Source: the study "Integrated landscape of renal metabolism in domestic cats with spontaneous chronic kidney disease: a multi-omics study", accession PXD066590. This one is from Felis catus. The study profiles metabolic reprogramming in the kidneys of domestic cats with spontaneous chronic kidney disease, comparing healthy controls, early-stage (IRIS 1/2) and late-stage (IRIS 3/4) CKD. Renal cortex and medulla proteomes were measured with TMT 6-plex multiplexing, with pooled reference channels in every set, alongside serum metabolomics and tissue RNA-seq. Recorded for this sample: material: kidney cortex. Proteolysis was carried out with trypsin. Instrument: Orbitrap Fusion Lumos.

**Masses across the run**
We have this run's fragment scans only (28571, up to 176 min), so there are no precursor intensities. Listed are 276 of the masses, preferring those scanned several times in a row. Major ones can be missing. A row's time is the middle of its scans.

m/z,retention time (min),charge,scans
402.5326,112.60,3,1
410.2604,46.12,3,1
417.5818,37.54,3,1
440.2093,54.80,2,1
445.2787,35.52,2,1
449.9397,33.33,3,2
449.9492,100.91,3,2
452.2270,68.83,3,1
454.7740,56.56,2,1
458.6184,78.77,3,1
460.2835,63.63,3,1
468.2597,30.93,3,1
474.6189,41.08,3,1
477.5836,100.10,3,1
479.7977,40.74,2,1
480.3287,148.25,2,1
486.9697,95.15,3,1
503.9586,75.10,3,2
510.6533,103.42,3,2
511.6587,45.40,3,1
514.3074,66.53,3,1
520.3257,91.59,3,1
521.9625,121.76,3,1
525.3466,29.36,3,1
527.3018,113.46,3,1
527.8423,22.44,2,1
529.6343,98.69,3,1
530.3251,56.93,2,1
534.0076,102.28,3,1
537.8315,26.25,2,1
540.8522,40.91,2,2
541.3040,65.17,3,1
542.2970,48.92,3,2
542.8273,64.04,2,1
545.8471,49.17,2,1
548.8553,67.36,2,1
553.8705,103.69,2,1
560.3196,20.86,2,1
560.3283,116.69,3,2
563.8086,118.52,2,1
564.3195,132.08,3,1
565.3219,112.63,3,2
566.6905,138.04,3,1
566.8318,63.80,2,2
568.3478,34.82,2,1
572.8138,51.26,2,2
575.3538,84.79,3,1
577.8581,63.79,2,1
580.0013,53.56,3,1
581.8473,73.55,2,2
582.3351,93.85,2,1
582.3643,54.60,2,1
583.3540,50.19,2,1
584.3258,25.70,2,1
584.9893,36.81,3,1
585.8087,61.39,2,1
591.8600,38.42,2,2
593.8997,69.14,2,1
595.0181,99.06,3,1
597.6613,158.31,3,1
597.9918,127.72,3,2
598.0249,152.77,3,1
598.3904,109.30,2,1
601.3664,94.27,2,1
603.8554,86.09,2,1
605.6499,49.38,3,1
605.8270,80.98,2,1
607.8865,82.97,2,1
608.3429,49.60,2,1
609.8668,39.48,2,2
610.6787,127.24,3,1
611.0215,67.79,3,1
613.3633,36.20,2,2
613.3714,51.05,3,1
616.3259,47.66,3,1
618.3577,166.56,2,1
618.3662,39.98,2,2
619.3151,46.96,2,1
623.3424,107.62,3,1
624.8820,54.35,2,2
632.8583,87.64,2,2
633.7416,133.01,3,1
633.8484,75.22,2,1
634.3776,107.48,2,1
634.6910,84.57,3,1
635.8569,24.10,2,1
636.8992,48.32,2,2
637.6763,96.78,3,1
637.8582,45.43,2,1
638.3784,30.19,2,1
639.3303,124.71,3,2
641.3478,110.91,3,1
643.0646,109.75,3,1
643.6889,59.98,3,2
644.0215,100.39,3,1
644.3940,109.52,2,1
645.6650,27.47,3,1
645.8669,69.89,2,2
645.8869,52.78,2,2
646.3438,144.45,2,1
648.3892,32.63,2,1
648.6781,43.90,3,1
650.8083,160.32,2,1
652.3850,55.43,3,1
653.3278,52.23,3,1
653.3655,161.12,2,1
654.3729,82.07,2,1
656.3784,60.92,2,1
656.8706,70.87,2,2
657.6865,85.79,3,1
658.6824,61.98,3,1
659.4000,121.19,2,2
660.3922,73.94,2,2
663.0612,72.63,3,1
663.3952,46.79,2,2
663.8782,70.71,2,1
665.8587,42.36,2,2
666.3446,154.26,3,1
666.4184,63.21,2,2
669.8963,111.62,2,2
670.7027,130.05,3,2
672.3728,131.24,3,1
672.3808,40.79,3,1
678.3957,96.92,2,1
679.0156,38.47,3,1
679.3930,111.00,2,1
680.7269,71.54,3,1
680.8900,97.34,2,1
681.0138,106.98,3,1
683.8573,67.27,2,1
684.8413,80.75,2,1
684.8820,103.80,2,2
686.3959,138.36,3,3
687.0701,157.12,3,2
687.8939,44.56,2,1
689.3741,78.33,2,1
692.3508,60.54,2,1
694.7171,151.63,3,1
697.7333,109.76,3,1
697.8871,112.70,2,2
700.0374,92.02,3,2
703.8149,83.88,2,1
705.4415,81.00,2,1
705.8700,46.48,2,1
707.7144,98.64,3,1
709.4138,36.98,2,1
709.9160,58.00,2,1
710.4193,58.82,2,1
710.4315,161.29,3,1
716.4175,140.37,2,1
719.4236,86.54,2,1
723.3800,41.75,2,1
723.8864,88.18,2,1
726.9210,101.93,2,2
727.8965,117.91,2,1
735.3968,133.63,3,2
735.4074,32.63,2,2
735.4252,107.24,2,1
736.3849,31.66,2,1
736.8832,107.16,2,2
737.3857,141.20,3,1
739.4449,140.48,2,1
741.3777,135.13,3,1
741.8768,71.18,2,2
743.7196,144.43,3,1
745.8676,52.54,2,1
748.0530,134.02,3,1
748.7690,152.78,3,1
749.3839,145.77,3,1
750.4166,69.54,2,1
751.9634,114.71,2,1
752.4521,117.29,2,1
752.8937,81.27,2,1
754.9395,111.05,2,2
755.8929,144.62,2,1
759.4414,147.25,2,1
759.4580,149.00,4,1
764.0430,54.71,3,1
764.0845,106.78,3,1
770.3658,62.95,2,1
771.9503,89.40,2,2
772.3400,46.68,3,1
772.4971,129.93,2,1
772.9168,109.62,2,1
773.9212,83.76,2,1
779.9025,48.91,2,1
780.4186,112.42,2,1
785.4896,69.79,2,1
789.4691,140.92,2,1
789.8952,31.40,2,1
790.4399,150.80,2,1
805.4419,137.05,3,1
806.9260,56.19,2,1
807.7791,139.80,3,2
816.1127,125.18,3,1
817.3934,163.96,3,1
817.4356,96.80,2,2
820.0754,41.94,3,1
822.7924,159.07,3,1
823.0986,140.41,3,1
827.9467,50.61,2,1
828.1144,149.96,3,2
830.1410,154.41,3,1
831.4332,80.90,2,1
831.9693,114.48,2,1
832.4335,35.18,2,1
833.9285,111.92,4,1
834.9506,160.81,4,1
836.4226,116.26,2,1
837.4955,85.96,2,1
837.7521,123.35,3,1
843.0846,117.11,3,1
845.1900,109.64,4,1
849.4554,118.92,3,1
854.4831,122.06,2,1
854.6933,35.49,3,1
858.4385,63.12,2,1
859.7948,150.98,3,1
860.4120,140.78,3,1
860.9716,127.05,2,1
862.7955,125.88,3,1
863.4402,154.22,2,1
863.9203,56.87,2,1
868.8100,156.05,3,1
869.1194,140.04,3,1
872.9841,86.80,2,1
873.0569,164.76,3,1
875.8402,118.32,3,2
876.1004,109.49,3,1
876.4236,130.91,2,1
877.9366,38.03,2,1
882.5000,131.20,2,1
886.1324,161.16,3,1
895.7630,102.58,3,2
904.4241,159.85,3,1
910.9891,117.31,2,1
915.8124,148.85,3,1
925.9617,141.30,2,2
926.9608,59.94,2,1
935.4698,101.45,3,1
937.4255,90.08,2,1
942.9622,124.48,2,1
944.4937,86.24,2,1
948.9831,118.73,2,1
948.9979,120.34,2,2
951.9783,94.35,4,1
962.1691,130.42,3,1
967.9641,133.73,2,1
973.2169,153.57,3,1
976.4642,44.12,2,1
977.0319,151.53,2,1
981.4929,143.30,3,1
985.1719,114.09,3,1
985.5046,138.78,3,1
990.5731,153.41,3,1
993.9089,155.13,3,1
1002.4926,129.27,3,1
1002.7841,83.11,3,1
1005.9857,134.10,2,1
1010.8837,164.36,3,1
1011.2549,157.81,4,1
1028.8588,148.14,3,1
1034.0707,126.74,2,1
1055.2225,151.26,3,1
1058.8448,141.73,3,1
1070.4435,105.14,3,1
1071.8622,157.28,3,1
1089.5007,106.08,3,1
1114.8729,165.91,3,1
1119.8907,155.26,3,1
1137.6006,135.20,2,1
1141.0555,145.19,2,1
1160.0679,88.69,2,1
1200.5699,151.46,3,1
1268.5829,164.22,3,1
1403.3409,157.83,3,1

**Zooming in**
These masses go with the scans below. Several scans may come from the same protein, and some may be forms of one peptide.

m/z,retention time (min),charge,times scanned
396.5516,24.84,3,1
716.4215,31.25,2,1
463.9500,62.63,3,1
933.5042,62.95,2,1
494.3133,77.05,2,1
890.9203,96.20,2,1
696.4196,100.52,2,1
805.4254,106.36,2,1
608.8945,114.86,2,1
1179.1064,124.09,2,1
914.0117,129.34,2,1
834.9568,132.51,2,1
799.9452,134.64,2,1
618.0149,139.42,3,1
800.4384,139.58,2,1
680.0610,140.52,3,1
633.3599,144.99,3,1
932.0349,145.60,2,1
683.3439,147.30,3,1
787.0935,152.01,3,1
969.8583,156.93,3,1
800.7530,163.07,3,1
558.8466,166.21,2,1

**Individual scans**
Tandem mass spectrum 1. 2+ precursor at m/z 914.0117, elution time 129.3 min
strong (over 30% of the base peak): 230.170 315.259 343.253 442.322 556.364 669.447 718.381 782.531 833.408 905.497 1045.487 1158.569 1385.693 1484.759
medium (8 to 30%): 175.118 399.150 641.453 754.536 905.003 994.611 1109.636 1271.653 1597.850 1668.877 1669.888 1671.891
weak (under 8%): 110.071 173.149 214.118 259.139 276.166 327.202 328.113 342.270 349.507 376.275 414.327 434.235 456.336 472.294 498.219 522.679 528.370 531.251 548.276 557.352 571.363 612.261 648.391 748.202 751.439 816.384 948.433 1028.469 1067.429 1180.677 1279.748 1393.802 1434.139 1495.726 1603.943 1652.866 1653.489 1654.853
Candidate sequences:
#1 [TMT6plex]-IVNLLPDDAVNSATR - 99%
Source protein: Serpin B10 (SERPINB10, A0ABI7X796)
Interpreted peaks:
| m/z | ion |
|---|---|
| 175.118 | y(1) |
| 276.166 | y(2) |
| 434.235 | y(4) |
| 548.276 | y(5) |
| 718.381 | y(7) |
| 833.408 | y(8) |
| 948.433 | y(9) |
| 1045.487 | y(10) |
| 1158.569 | y(11) |
| 1271.653 | y(12) |
| 1385.693 | y(13) |
| 1484.759 | y(14) |
| 343.253 | b(1) |
| 442.322 | b(2) |
| 556.364 | b(3) |
| 669.447 | b(4) |
| 782.531 | b(5) |
| 994.611 | b(7) |
| 1109.636 | b(8) |
| 1180.677 | b(9) |
| 1279.748 | b(10) |
| 259.139 | y(2)-17 |
| 531.251 | y(5)-17 |
| 816.384 | y(8)-17 |
| 1028.469 | y(10)-17 |
| 315.259 | a(1) |
| 414.327 | a(2) |
| 528.370 | a(3) |
| 641.453 | a(4) |
| 754.536 | a(5) |
| 905.003 | precursor-18(2+) |
| 905.497 | precursor-17(2+) |
| 214.118 | int(VN) |
| 327.202 | int(VNL) |
| 328.113 | int(PDD) |
| 399.150 | int(PDDA) |
| 498.219 | int(PDDAV) |
| 612.261 | int(PDDAVN) |
| 230.170 | whole tag |

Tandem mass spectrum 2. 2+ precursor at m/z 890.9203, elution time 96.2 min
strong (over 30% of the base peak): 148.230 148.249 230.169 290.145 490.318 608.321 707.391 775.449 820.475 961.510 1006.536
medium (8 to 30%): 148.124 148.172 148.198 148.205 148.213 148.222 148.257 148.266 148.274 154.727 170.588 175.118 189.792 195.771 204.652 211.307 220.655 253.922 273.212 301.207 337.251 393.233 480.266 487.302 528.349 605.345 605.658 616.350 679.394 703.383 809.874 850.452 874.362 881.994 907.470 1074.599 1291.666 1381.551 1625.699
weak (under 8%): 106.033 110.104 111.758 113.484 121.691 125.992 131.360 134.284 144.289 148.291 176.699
Candidate sequences:
#1 [TMT6plex]-AVSESFGPGEWDDR - 99%
Source protein: Transmembrane BAX inhibitor motif containing 1 (TMBIM1, A0ABI7Z187)
Interpreted peaks:
| m/z | ion |
|---|---|
| 175.118 | y(1) |
| 290.145 | y(2) |
| 874.362 | y(7) |
| 1381.551 | y(12) |
| 301.207 | b(1) |
| 487.302 | b(3) |
| 616.350 | b(4) |
| 703.383 | b(5) |
| 850.452 | b(6) |
| 907.470 | b(7) |
| 273.212 | a(1) |
| 230.169 | whole tag |

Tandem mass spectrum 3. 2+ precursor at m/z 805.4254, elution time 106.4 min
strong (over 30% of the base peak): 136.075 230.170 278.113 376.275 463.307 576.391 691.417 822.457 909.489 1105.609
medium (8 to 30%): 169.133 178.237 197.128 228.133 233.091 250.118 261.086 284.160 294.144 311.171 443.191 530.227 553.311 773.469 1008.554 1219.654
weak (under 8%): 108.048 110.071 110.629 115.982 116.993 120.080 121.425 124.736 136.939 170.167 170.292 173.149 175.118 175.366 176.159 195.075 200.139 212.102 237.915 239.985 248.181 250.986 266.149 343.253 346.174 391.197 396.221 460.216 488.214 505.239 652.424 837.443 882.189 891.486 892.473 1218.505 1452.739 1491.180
Candidate sequences:
#1 YNINPVSMDISK[TMT6plex] - 99%
Source protein: Saccharopine dehydrogenase (NAD(+), L-glutamate-forming) (AASS, A0ABI7W0N0)
Interpreted peaks:
| m/z | ion |
|---|---|
| 376.275 | y(1) |
| 463.307 | y(2) |
| 576.391 | y(3) |
| 691.417 | y(4) |
| 822.457 | y(5) |
| 909.489 | y(6) |
| 1008.554 | y(7) |
| 1105.609 | y(8) |
| 553.311 | y(8)(2+) |
| 1219.654 | y(9) |
| 278.113 | b(2) |
| 391.197 | b(3) |
| 505.239 | b(4) |
| 891.486 | y(6)-18 |
| 261.086 | b(2)-17 |
| 488.214 | b(4)-17 |
| 250.118 | a(2) |
| 169.133 | int(PV-28) |
| 197.128 | int(PV) |
| 200.139 | int(NI-28) |
| 212.102 | int(NP) |
| 228.133 | int(NI) |
| 266.149 | int(PVS-18) |
| 284.160 | int(PVS) |
| 311.171 | int(NPV) |
| 530.227 | int(PVSMD) |
| 136.075 | imm. Y |
| 230.170 | whole tag |

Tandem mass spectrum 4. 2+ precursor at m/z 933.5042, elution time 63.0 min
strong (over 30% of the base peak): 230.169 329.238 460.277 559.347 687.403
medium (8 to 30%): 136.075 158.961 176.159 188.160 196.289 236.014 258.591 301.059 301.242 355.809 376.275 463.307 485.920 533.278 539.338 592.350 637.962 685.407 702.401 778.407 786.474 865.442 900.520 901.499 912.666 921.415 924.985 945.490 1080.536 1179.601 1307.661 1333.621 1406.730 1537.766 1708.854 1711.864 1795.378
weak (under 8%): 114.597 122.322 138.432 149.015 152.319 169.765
Candidate sequences:
#1 [TMT6plex]-VMVQVNTSGEESK[TMT6plex] - 99%
Source protein: Pyridoxal phosphate homeostasis protein (PLPBP, A0ABI7ZY91)
Interpreted peaks:
| m/z | ion |
|---|---|
| 376.275 | y(1) |
| 463.307 | y(2) |
| 592.350 | y(3) |
| 778.407 | y(5) |
| 865.442 | y(6) |
| 1080.536 | y(8) |
| 1179.601 | y(9) |
| 1307.661 | y(10) |
| 1406.730 | y(11) |
| 1537.766 | y(12) |
| 329.238 | b(1) |
| 460.277 | b(2) |
| 559.347 | b(3) |
| 687.403 | b(4) |
| 786.474 | b(5) |
| 900.520 | b(6) |
| 301.242 | a(1) |
| 924.985 | precursor-17(2+) |
| 230.169 | whole tag |

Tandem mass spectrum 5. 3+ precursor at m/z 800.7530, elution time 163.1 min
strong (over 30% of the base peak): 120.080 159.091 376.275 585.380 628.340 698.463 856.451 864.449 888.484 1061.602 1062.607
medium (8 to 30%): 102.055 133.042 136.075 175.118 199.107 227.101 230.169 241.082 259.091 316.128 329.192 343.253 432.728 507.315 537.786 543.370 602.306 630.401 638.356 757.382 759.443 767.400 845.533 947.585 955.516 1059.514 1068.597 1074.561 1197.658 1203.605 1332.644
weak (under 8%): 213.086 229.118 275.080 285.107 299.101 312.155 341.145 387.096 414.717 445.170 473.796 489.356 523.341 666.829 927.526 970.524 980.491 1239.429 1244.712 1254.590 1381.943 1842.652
Candidate sequences:
#1 [TMT6plex]-VTLSEEWEELVVEGLEGPR - 99%
Source protein: Paralemmin 3 (PALM3, A0ABI8ASW0)
Interpreted peaks:
| m/z | ion |
|---|---|
| 175.118 | y(1) |
| 329.192 | y(3) |
| 628.340 | y(6) |
| 757.382 | y(7) |
| 856.451 | y(8) |
| 955.516 | y(9) |
| 1068.597 | y(10) |
| 543.370 | b(3) |
| 630.401 | b(4) |
| 759.443 | b(5) |
| 888.484 | b(6) |
| 1074.561 | b(7) |
| 1203.605 | b(8) |
| 1332.644 | b(9) |
| 445.170 | int(EEW) |
| 102.055 | imm. E |
| 159.091 | imm. W |
| 230.169 | whole tag |

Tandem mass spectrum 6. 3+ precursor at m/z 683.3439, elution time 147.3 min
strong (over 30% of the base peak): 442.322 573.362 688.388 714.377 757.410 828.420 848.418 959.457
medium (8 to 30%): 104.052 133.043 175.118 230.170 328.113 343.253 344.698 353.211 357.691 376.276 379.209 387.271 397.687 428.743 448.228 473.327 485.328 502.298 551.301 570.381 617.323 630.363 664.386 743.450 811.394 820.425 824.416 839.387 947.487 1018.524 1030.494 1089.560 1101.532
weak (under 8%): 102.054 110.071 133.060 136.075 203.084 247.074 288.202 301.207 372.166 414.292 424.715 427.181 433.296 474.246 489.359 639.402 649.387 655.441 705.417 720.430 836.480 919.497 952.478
Candidate sequences:
#1 [TMT6plex]-LVMDC[Carbamidomethyl]VAAMNPDDVLR - 99%
Source protein: 3'(2'),5'-bisphosphate nucleotidase 1 (BPNT1, A0ABI7W311)
Interpreted peaks:
| m/z | ion |
|---|---|
| 175.118 | y(1) |
| 288.202 | y(2) |
| 387.271 | y(3) |
| 502.298 | y(4) |
| 617.323 | y(5) |
| 714.377 | y(6) |
| 357.691 | y(6)(2+) |
| 828.420 | y(7) |
| 959.457 | y(8) |
| 1030.494 | y(9) |
| 1101.532 | y(10) |
| 343.253 | b(1) |
| 442.322 | b(2) |
| 573.362 | b(3) |
| 688.388 | b(4) |
| 848.418 | b(5) |
| 947.487 | b(6) |
| 1018.524 | b(7) |
| 1089.560 | b(8) |
| 811.394 | y(7)-17 |
| 820.425 | a(5) |
| 919.497 | a(6) |
| 203.084 | int(AM) |
| 247.074 | int(MD) |
| 328.113 | int(PDD) |
| 427.181 | int(PDDV) |
| 104.052 | imm. M |
| 133.043 | imm. C(cam) |
| 230.170 | whole tag |

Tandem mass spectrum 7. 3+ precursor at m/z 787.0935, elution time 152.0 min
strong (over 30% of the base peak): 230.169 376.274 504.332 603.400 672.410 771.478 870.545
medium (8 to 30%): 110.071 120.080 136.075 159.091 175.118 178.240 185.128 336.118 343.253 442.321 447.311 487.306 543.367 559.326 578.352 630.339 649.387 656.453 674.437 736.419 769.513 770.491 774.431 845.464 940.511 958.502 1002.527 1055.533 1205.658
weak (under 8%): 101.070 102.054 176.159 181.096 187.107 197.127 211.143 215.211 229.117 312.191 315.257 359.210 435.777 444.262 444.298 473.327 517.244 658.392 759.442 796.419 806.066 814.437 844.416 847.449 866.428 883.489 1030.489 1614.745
Candidate sequences:
#1 [TMT6plex]-TIDLVVYGDVN[Deamidated]GFSAMAK[TMT6plex] - 98%
Source protein: Saccharopine dehydrogenase (NAD(+), L-glutamate-forming) (AASS, A0ABI7W0N0)
Interpreted peaks:
| m/z | ion |
|---|---|
| 376.274 | y(1) |
| 447.311 | y(2) |
| 578.352 | y(3) |
| 649.387 | y(4) |
| 736.419 | y(5) |
| 883.489 | y(6) |
| 940.511 | y(7) |
| 1055.533 | y(8) |
| 444.298 | b(2) |
| 559.326 | b(3) |
| 672.410 | b(4) |
| 771.478 | b(5) |
| 870.545 | b(6) |
| 1205.658 | b(9) |
| 229.117 | int(ID) |
| 336.118 | int(YGD) |
| 120.080 | imm. F |
| 136.075 | imm. Y |
| 230.169 | whole tag |

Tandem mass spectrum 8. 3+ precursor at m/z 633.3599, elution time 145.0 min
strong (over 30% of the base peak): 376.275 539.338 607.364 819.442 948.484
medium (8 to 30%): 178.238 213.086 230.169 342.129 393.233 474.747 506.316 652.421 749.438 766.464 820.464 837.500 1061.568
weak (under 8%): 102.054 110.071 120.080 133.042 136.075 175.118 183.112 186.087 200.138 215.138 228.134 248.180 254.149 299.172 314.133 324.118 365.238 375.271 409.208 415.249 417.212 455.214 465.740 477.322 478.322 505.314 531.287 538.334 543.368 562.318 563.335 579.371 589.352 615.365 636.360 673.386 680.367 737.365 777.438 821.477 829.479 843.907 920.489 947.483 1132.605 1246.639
Candidate sequences:
#1 [TMT6plex]-YITPDELANLYK[TMT6plex] - 99%
Source protein: phosphopyruvate hydratase (ENO1, A0ABI8AHC4)
Interpreted peaks:
| m/z | ion |
|---|---|
| 376.275 | y(1) |
| 539.338 | y(2) |
| 652.421 | y(3) |
| 766.464 | y(4) |
| 837.500 | y(5) |
| 393.233 | b(1) |
| 506.316 | b(2) |
| 607.364 | b(3) |
| 819.442 | b(5) |
| 948.484 | b(6) |
| 1061.568 | b(7) |
| 1132.605 | b(8) |
| 1246.639 | b(9) |
| 749.438 | y(4)-17 |
| 589.352 | b(3)-18 |
| 365.238 | a(1) |
| 478.322 | a(2) |
| 579.371 | a(3) |
| 920.489 | a(6) |
| 186.087 | int(AN) |
| 200.138 | int(NL-28) |
| 213.086 | int(PD) |
| 215.138 | int(IT) |
| 228.134 | int(NL) |
| 299.172 | int(LAN) |
| 314.133 | int(TPD) |
| 324.118 | int(PDE-18) |
| 342.129 | int(PDE) |
| 455.214 | int(PDEL) |
| 102.054 | imm. E |
| 136.075 | imm. Y |
| 230.169 | whole tag |

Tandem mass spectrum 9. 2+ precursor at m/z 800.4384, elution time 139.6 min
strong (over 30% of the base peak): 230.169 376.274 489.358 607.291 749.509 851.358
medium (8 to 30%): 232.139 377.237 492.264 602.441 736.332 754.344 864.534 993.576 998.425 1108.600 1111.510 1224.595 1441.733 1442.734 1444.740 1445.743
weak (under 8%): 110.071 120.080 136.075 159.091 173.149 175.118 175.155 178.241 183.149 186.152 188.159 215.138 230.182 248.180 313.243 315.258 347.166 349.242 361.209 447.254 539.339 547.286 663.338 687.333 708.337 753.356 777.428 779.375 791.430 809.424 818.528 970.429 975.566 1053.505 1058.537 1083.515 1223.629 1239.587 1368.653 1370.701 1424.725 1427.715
Candidate sequences:
#1 [TMT6plex]-FDDEN[Deamidated]FILK[TMT6plex] - 99%
Source protein: Peptidyl-prolyl cis-trans isomerase A (PPIA, Q8HXS3)
Interpreted peaks:
| m/z | ion |
|---|---|
| 376.274 | y(1) |
| 489.358 | y(2) |
| 602.441 | y(3) |
| 749.509 | y(4) |
| 864.534 | y(5) |
| 993.576 | y(6) |
| 1108.600 | y(7) |
| 1223.629 | y(8) |
| 377.237 | b(1) |
| 492.264 | b(2) |
| 607.291 | b(3) |
| 736.332 | b(4) |
| 851.358 | b(5) |
| 998.425 | b(6) |
| 1111.510 | b(7) |
| 1224.595 | b(8) |
| 975.566 | y(6)-18 |
| 349.242 | a(1) |
| 708.337 | a(4) |
| 970.429 | a(6) |
| 1083.515 | a(7) |
| 791.430 | precursor-18(2+) |
| 120.080 | imm. F |
| 230.169 | whole tag |

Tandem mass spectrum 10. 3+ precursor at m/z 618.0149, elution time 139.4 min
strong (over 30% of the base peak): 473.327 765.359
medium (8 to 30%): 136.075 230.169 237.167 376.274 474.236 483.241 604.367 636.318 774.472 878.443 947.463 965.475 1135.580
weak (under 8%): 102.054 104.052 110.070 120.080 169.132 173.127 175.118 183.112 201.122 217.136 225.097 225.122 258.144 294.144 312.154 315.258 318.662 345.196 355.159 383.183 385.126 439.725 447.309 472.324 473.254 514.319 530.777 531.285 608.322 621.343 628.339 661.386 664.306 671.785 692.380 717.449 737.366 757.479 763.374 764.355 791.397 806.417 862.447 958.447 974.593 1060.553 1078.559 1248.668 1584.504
Candidate sequences:
#1 [TMT6plex]-DAGYEISLGLMPK[TMT6plex] - 99%
Source protein: Saccharopine dehydrogenase (NAD(+), L-glutamate-forming) (AASS, A0ABI7W0N0)
Interpreted peaks:
| m/z | ion |
|---|---|
| 376.274 | y(1) |
| 473.327 | y(2) |
| 237.167 | y(2)(2+) |
| 604.367 | y(3) |
| 717.449 | y(4) |
| 774.472 | y(5) |
| 974.593 | y(7) |
| 345.196 | b(1) |
| 473.254 | b(3) |
| 636.318 | b(4) |
| 765.359 | b(5) |
| 878.443 | b(6) |
| 965.475 | b(7) |
| 1078.559 | b(8) |
| 1135.580 | b(9) |
| 1248.668 | b(10) |
| 947.463 | b(7)-18 |
| 1060.553 | b(8)-18 |
| 608.322 | a(4) |
| 737.366 | a(5) |
| 173.127 | int(IS-28) |
| 183.112 | int(IS-18) |
| 201.122 | int(IS) |
| 258.144 | int(SLG) |
| 102.054 | imm. E |
| 104.052 | imm. M |
| 136.075 | imm. Y |
| 230.169 | whole tag |

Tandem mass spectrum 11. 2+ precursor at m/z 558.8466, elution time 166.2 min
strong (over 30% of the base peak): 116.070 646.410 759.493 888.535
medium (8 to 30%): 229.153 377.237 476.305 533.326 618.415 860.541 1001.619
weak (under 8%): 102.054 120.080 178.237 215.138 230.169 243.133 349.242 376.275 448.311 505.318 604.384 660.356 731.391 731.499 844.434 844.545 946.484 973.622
Candidate sequences:
#1 [TMT6plex]-FVGLLELP - 99%
Source protein: Epoxide hydrolase N-terminal domain-containing protein (EPHX1, A0ABI7WRD4)
Interpreted peaks:
| m/z | ion |
|---|---|
| 116.070 | y(1) |
| 229.153 | y(2) |
| 377.237 | b(1) |
| 476.305 | b(2) |
| 533.326 | b(3) |
| 646.410 | b(4) |
| 759.493 | b(5) |
| 888.535 | b(6) |
| 1001.619 | b(7) |
| 349.242 | a(1) |
| 448.311 | a(2) |
| 618.415 | a(4) |
| 731.499 | a(5) |
| 860.541 | a(6) |
| 973.622 | a(7) |
| 215.138 | int(LE-28) |
| 243.133 | int(LE) |
| 102.054 | imm. E |
| 120.080 | imm. F |
| 230.169 | whole tag |

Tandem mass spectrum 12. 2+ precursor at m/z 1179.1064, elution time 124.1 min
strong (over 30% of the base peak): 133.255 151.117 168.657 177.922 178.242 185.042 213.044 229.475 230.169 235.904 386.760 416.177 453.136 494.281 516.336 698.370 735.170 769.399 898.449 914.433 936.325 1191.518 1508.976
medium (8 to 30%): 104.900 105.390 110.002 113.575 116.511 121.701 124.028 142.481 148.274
Candidate sequences:
#1 [TMT6plex]-TYFGAEPQSVNFVGASGQIR - 60%
Source protein: Serpin B10 (SERPINB10, A0ABI7X796), if the peptide is right
Interpreted peaks:
| m/z | ion |
|---|---|
| 494.281 | b(2) |
| 698.370 | b(4) |
| 769.399 | b(5) |
| 898.449 | b(6) |
| 230.169 | whole tag |

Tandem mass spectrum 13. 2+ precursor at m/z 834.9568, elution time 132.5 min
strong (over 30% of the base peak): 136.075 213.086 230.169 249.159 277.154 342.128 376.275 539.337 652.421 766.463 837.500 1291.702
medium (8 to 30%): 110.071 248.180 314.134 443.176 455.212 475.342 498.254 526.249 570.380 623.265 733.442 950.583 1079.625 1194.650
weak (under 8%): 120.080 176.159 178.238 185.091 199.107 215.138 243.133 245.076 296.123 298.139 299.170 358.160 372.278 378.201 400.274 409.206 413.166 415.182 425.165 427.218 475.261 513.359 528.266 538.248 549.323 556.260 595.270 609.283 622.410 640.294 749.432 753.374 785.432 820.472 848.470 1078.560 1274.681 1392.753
Against scan 8, the neutral mass is about 229.16 Da lighter. Shared peaks include that scan's y(1), y(2), y(3), y(4) and y(5). Shifted by that mass: that scan's b(2) to 277.154, b(3) to 378.201.
Candidate sequences:
#1 YITPDELANLYK[TMT6plex] - 99%
Source protein: phosphopyruvate hydratase (ENO1, A0ABI8AHC4)
Interpreted peaks:
| m/z | ion |
|---|---|
| 376.275 | y(1) |
| 539.337 | y(2) |
| 652.421 | y(3) |
| 766.463 | y(4) |
| 837.500 | y(5) |
| 950.583 | y(6) |
| 1079.625 | y(7) |
| 1194.650 | y(8) |
| 1291.702 | y(9) |
| 1392.753 | y(10) |
| 277.154 | b(2) |
| 378.201 | b(3) |
| 749.432 | y(4)-17 |
| 820.472 | y(5)-17 |
| 1274.681 | y(9)-17 |
| 249.159 | a(2) |
| 185.091 | int(PD-28) |
| 199.107 | int(TP) |
| 213.086 | int(PD) |
| 215.138 | int(IT) |
| 243.133 | int(EL) |
| 245.076 | int(DE) |
| 296.123 | int(TPD-18) |
| 299.170 | int(LAN) |
| 314.134 | int(TPD) |
| 342.128 | int(PDE) |
| 358.160 | int(DEL) |
| 427.218 | int(ITPD) |
| 443.176 | int(TPDE) |
| 455.212 | int(PDEL) |
| 526.249 | int(PDELA) |
| 640.294 | int(PDELAN) |
| 136.075 | imm. Y |
| 230.169 | whole tag |

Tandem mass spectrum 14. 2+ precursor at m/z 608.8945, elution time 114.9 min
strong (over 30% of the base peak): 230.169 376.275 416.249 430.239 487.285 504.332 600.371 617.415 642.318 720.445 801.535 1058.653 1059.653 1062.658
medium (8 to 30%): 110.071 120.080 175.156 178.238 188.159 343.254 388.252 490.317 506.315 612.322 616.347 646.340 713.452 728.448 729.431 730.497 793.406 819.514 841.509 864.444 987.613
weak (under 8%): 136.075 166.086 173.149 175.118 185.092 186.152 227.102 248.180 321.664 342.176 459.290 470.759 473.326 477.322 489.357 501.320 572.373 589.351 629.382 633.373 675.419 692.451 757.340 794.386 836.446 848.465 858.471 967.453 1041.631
Candidate sequences:
#1 [TMT6plex]-WALIAGK[TMT6plex] - 85%
#2 [TMT6plex]-WAILAGK[TMT6plex] - 10%
Source protein: SH3 domain-containing protein (NEB, A0ABI7YAZ2)
Interpreted peaks under the best match:
| m/z | ion |
|---|---|
| 376.275 | y(1) |
| 504.332 | y(3) |
| 617.415 | y(4) |
| 730.497 | y(5) |
| 801.535 | y(6) |
| 416.249 | b(1) |
| 487.285 | b(2) |
| 600.371 | b(3) |
| 713.452 | b(4) |
| 841.509 | b(6) |
| 388.252 | a(1) |
| 459.290 | a(2) |
| 572.373 | a(3) |
| 230.169 | whole tag |

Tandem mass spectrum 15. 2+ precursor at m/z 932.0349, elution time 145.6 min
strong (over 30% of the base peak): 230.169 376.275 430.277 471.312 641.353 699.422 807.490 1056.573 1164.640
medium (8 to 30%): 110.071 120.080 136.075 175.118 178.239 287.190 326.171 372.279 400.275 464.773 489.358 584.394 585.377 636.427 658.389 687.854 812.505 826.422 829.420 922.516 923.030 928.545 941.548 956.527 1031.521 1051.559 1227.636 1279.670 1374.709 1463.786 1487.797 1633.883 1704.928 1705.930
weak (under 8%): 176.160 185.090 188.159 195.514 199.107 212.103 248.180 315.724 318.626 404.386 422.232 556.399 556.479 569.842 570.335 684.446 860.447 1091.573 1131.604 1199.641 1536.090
Candidate sequences:
#1 [TMT6plex]-GLALDLEDGNFIK[TMT6plex] - 99%
Source protein: 5'-nucleotidase domain containing 1 (NT5DC1, A0ABI7XHP1)
Interpreted peaks:
| m/z | ion |
|---|---|
| 376.275 | y(1) |
| 489.358 | y(2) |
| 636.427 | y(3) |
| 807.490 | y(5) |
| 922.516 | y(6) |
| 1051.559 | y(7) |
| 1164.640 | y(8) |
| 1279.670 | y(9) |
| 1463.786 | y(11) |
| 287.190 | b(1) |
| 400.275 | b(2) |
| 471.312 | b(3) |
| 584.394 | b(4) |
| 699.422 | b(5) |
| 812.505 | b(6) |
| 941.548 | b(7) |
| 1056.573 | b(8) |
| 1227.636 | b(10) |
| 1374.709 | b(11) |
| 1487.797 | b(12) |
| 372.279 | a(2) |
| 556.399 | a(4) |
| 1199.641 | a(10) |
| 923.030 | precursor-18(2+) |
| 120.080 | imm. F |
| 230.169 | whole tag |

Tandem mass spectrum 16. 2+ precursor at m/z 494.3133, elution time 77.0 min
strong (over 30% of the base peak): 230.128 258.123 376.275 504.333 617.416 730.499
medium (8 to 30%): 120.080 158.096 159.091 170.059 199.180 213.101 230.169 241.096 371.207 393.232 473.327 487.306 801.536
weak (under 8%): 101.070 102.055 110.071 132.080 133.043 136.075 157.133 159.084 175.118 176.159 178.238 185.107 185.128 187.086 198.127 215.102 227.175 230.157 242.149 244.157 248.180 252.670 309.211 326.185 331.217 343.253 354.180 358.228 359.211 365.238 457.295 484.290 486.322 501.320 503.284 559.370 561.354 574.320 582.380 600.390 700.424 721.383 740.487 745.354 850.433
Candidate sequences:
#1 WALIAGK[TMT6plex] - 50%
#2 WAILAGK[TMT6plex] - 50%
Source protein: SH3 domain-containing protein (NEB, A0ABI7YAZ2)
Interpreted peaks under the best match:
| m/z | ion |
|---|---|
| 376.275 | y(1) |
| 504.333 | y(3) |
| 617.416 | y(4) |
| 309.211 | y(4)(2+) |
| 730.499 | y(5) |
| 801.536 | y(6) |
| 258.123 | b(2) |
| 371.207 | b(3) |
| 484.290 | b(4) |
| 486.322 | y(3)-18 |
| 487.306 | y(3)-17 |
| 600.390 | y(4)-17 |
| 230.128 | a(2) |
| 157.133 | int(AL-28) |
| 185.128 | int(AL) |
| 199.180 | int(LI-28) |
| 227.175 | int(LI) |
| 242.149 | int(IAG) |
| 159.091 | imm. W |
| 230.169 | whole tag |

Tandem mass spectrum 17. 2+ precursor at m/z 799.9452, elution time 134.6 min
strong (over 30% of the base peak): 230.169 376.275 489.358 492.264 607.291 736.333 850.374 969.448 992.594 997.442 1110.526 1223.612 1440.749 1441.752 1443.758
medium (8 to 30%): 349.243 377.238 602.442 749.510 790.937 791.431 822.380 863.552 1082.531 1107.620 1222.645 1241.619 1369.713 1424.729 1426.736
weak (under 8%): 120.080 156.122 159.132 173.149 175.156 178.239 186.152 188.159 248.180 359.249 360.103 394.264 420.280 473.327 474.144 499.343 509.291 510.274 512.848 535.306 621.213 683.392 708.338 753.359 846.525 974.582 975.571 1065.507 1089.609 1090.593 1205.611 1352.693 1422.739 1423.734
Relative to scan 9, the neutral mass is about 0.99 Da lighter. Recurring here: scan 9's b(1), b(2), b(3), b(4), y(1), y(2), y(3) and y(4). Shifted by that mass: scan 9's b(5) to 850.374, b(6) to 997.442, b(7) to 1110.526, b(8) to 1223.612, y(5) to 863.552.
Candidate sequences:
#1 [TMT6plex]-FDDENFILK[TMT6plex] - 99%
Source protein: Peptidyl-prolyl cis-trans isomerase A (PPIA, Q8HXS3)
Interpreted peaks:
| m/z | ion |
|---|---|
| 376.275 | y(1) |
| 489.358 | y(2) |
| 602.442 | y(3) |
| 749.510 | y(4) |
| 863.552 | y(5) |
| 992.594 | y(6) |
| 1107.620 | y(7) |
| 1222.645 | y(8) |
| 377.238 | b(1) |
| 492.264 | b(2) |
| 607.291 | b(3) |
| 736.333 | b(4) |
| 850.374 | b(5) |
| 997.442 | b(6) |
| 1110.526 | b(7) |
| 1223.612 | b(8) |
| 359.249 | y(1)-17 |
| 846.525 | y(5)-17 |
| 974.582 | y(6)-18 |
| 975.571 | y(6)-17 |
| 1089.609 | y(7)-18 |
| 1090.593 | y(7)-17 |
| 1205.611 | b(8)-18 |
| 349.243 | a(1) |
| 708.338 | a(4) |
| 822.380 | a(5) |
| 969.448 | a(6) |
| 1082.531 | a(7) |
| 790.937 | precursor-18(2+) |
| 791.431 | precursor-17(2+) |
| 360.103 | int(DDE) |
| 474.144 | int(DDEN) |
| 120.080 | imm. F |
| 230.169 | whole tag |

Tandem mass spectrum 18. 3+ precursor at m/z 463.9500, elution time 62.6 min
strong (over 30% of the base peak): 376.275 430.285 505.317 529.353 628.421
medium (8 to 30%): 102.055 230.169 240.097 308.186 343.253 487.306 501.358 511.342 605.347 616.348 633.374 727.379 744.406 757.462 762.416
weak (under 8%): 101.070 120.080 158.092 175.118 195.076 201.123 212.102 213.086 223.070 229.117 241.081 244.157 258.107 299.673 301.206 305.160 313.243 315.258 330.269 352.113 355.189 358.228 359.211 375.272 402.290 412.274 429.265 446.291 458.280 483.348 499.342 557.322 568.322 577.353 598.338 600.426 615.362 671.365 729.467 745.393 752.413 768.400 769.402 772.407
Candidate sequences:
#1 [TMT6plex]-LSVVEQEK[TMT6plex] - 99%
Source protein: phosphopyruvate hydratase (ENO1, A0ABI8AHC4)
Interpreted peaks:
| m/z | ion |
|---|---|
| 376.275 | y(1) |
| 505.317 | y(2) |
| 633.374 | y(3) |
| 762.416 | y(4) |
| 343.253 | b(1) |
| 430.285 | b(2) |
| 529.353 | b(3) |
| 628.421 | b(4) |
| 757.462 | b(5) |
| 487.306 | y(2)-18 |
| 244.157 | y(2)-18(2+) |
| 615.362 | y(3)-18 |
| 616.348 | y(3)-17 |
| 308.186 | y(3)-18(2+) |
| 744.406 | y(4)-18 |
| 745.393 | y(4)-17 |
| 412.274 | b(2)-18 |
| 511.342 | b(3)-18 |
| 315.258 | a(1) |
| 402.290 | a(2) |
| 501.358 | a(3) |
| 600.426 | a(4) |
| 729.467 | a(5) |
| 201.123 | int(VE-28) |
| 229.117 | int(VE) |
| 240.097 | int(EQ-18) |
| 258.107 | int(EQ) |
| 101.070 | imm. Q |
| 102.055 | imm. E |
| 230.169 | whole tag |

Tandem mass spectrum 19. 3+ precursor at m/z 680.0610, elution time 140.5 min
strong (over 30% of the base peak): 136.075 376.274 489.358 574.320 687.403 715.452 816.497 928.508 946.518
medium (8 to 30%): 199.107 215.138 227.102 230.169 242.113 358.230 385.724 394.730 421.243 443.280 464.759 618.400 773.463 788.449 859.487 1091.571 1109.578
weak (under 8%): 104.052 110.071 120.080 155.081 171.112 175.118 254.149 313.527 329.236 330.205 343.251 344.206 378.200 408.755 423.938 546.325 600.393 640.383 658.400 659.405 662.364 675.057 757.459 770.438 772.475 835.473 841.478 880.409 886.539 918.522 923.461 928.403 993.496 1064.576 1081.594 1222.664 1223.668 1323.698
Candidate sequences:
#1 [TMT6plex]-VNMITASYITPELK[TMT6plex] - 99%
Source protein: Saccharopine dehydrogenase (NAD(+), L-glutamate-forming) (AASS, A0ABI7W0N0)
Interpreted peaks:
| m/z | ion |
|---|---|
| 376.274 | y(1) |
| 489.358 | y(2) |
| 618.400 | y(3) |
| 715.452 | y(4) |
| 358.230 | y(4)(2+) |
| 816.497 | y(5) |
| 408.755 | y(5)(2+) |
| 329.236 | b(1) |
| 443.280 | b(2) |
| 574.320 | b(3) |
| 687.403 | b(4) |
| 788.449 | b(5) |
| 859.487 | b(6) |
| 946.518 | b(7) |
| 1109.578 | b(8) |
| 1222.664 | b(9) |
| 600.393 | y(3)-18 |
| 770.438 | b(5)-18 |
| 841.478 | b(6)-18 |
| 928.508 | b(7)-18 |
| 1091.571 | b(8)-18 |
| 546.325 | a(3) |
| 659.405 | a(4) |
| 918.522 | a(7) |
| 171.112 | int(TP-28) |
| 199.107 | int(TP) |
| 215.138 | int(IT) |
| 227.102 | int(PE) |
| 378.200 | int(YIT) |
| 104.052 | imm. M |
| 136.075 | imm. Y |
| 230.169 | whole tag |
| 1223.668 | b(9) M+1 |

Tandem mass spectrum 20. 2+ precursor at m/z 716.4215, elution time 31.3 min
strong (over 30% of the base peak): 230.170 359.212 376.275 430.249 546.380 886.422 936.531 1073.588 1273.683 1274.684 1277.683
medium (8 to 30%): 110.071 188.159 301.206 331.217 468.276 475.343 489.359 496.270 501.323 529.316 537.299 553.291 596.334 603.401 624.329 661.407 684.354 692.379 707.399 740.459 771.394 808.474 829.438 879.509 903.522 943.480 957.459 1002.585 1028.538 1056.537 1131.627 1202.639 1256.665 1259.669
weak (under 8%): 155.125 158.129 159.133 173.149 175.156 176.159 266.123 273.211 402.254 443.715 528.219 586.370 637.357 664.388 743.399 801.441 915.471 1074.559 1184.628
Candidate sequences:
#1 [TMT6plex]-AEVYHNLK[TMT6plex] - 99%
Source protein: phosphopyruvate hydratase (ENO1, A0ABI8AHC4)
Interpreted peaks:
| m/z | ion |
|---|---|
| 376.275 | y(1) |
| 489.359 | y(2) |
| 603.401 | y(3) |
| 740.459 | y(4) |
| 903.522 | y(5) |
| 1002.585 | y(6) |
| 1131.627 | y(7) |
| 301.206 | b(1) |
| 430.249 | b(2) |
| 529.316 | b(3) |
| 692.379 | b(4) |
| 829.438 | b(5) |
| 943.480 | b(6) |
| 586.370 | y(3)-17 |
| 273.211 | a(1) |
| 402.254 | a(2) |
| 501.323 | a(3) |
| 664.388 | a(4) |
| 801.441 | a(5) |
| 110.071 | imm. H |
| 230.170 | whole tag |

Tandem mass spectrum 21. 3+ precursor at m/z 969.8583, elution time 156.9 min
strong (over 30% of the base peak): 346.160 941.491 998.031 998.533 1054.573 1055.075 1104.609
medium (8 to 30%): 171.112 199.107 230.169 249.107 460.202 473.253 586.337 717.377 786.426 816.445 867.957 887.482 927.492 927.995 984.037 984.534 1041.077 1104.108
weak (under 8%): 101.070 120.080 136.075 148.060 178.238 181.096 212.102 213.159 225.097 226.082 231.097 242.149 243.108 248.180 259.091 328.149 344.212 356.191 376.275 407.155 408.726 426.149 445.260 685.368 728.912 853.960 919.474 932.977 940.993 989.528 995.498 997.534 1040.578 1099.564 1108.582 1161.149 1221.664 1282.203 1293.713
Candidate sequences: none found

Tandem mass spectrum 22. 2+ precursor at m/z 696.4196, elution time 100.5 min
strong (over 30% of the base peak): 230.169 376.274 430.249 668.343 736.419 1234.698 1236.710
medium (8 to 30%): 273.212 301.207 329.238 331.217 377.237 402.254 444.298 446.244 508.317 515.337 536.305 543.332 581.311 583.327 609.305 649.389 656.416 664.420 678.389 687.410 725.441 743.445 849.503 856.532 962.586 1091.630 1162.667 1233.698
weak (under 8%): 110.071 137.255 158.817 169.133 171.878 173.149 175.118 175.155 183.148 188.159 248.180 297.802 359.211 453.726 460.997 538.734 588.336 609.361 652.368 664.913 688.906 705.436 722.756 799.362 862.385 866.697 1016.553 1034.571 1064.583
Candidate sequences:
#1 [TMT6plex]-AEIISLC[Carbamidomethyl]K[TMT6plex] - 99%
Source protein: Arsenite-resistance protein 2 (SRRT, A0ABI7W8R1)
Interpreted peaks:
| m/z | ion |
|---|---|
| 376.274 | y(1) |
| 536.305 | y(2) |
| 649.389 | y(3) |
| 736.419 | y(4) |
| 849.503 | y(5) |
| 962.586 | y(6) |
| 1091.630 | y(7) |
| 301.207 | b(1) |
| 430.249 | b(2) |
| 543.332 | b(3) |
| 656.416 | b(4) |
| 743.445 | b(5) |
| 856.532 | b(6) |
| 1016.553 | b(7) |
| 725.441 | b(5)-18 |
| 273.212 | a(1) |
| 402.254 | a(2) |
| 515.337 | a(3) |
| 687.410 | precursor-18(2+) |
| 230.169 | whole tag |

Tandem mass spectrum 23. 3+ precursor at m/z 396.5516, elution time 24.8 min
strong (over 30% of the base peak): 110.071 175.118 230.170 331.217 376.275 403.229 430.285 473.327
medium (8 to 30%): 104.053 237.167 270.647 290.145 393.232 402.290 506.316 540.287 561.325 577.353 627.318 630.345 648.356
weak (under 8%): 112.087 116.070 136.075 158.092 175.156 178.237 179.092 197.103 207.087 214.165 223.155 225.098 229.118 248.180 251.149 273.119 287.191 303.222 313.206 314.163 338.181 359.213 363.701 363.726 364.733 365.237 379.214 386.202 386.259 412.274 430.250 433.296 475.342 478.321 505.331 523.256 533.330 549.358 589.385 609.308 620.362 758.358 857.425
Candidate sequences:
#1 [TMT6plex]-TVMSHIDR - 99%
Source protein: N-acetyltaurine hydrolase (PTER, A0ABI7YS32)
Interpreted peaks:
| m/z | ion |
|---|---|
| 175.118 | y(1) |
| 290.145 | y(2) |
| 403.229 | y(3) |
| 540.287 | y(4) |
| 270.647 | y(4)(2+) |
| 627.318 | y(5) |
| 314.163 | y(5)(2+) |
| 758.358 | y(6) |
| 857.425 | y(7) |
| 331.217 | b(1) |
| 430.285 | b(2) |
| 561.325 | b(3) |
| 648.356 | b(4) |
| 158.092 | y(1)-17 |
| 273.119 | y(2)-17 |
| 386.202 | y(3)-17 |
| 523.256 | y(4)-17 |
| 609.308 | y(5)-18 |
| 412.274 | b(2)-18 |
| 630.345 | b(4)-18 |
| 303.222 | a(1) |
| 402.290 | a(2) |
| 533.330 | a(3) |
| 620.362 | a(4) |
| 197.103 | int(SH-28) |
| 207.087 | int(SH-18) |
| 223.155 | int(HI-28) |
| 225.098 | int(SH) |
| 229.118 | int(ID) |
| 251.149 | int(HI) |
| 338.181 | int(SHI) |
| 104.053 | imm. M |
| 110.071 | imm. H |
| 112.087 | imm. R-17 |
| 230.170 | whole tag |

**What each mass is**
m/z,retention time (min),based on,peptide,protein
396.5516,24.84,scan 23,[TMT6plex]-TVMSHIDR,PTER
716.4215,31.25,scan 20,[TMT6plex]-AEVYHNLK[TMT6plex],ENO1
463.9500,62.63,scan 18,[TMT6plex]-LSVVEQEK[TMT6plex],ENO1
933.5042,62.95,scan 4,[TMT6plex]-VMVQVNTSGEESK[TMT6plex],PLPBP
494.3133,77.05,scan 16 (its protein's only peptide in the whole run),WALIAGK[TMT6plex] (I or L uncertain),NEB (rests on one peptide)
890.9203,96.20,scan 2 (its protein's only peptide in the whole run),[TMT6plex]-AVSESFGPGEWDDR,TMBIM1 (rests on one peptide)
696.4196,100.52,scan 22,[TMT6plex]-AEIISLC[Carbamidomethyl]K[TMT6plex],SRRT
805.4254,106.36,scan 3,YNINPVSMDISK[TMT6plex],AASS
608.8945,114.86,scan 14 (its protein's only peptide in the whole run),[TMT6plex]-WALIAGK[TMT6plex],NEB (rests on one peptide)
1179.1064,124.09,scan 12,[TMT6plex]-TYFGAEPQSVNFVGASGQIR (uncertain),"SERPINB10, if the peptide is right"
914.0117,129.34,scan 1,[TMT6plex]-IVNLLPDDAVNSATR,SERPINB10
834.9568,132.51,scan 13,YITPDELANLYK[TMT6plex],ENO1
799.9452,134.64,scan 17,[TMT6plex]-FDDENFILK[TMT6plex],PPIA
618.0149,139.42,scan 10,[TMT6plex]-DAGYEISLGLMPK[TMT6plex],AASS
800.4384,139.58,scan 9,[TMT6plex]-FDDEN[Deamidated]FILK[TMT6plex],PPIA
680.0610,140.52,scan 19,[TMT6plex]-VNMITASYITPELK[TMT6plex],AASS
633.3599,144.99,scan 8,[TMT6plex]-YITPDELANLYK[TMT6plex],ENO1
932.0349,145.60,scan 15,[TMT6plex]-GLALDLEDGNFIK[TMT6plex],NT5DC1
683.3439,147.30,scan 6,[TMT6plex]-LVMDC[Carbamidomethyl]VAAMNPDDVLR,BPNT1
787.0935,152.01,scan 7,[TMT6plex]-TIDLVVYGDVN[Deamidated]GFSAMAK[TMT6plex],AASS
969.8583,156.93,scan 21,not assigned,-
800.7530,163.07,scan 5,[TMT6plex]-VTLSEEWEELVVEGLEGPR,PALM3
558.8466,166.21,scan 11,[TMT6plex]-FVGLLELP,EPHX1

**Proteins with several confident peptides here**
- Scans 3, 7, 10 and 19: 4 peptides of Saccharopine dehydrogenase (NAD(+), L-glutamate-forming) (AASS, A0ABI7W0N0). These scans cover residues 273-285, 597-608, 644-657 and 928-945 of its 999 residues.
- Scans 8, 13, 18 and 20: 3 peptides of phosphopyruvate hydratase (ENO1, A0ABI8AHC4). These scans cover residues 82-89, 186-193 and 270-281 of its 438 residues.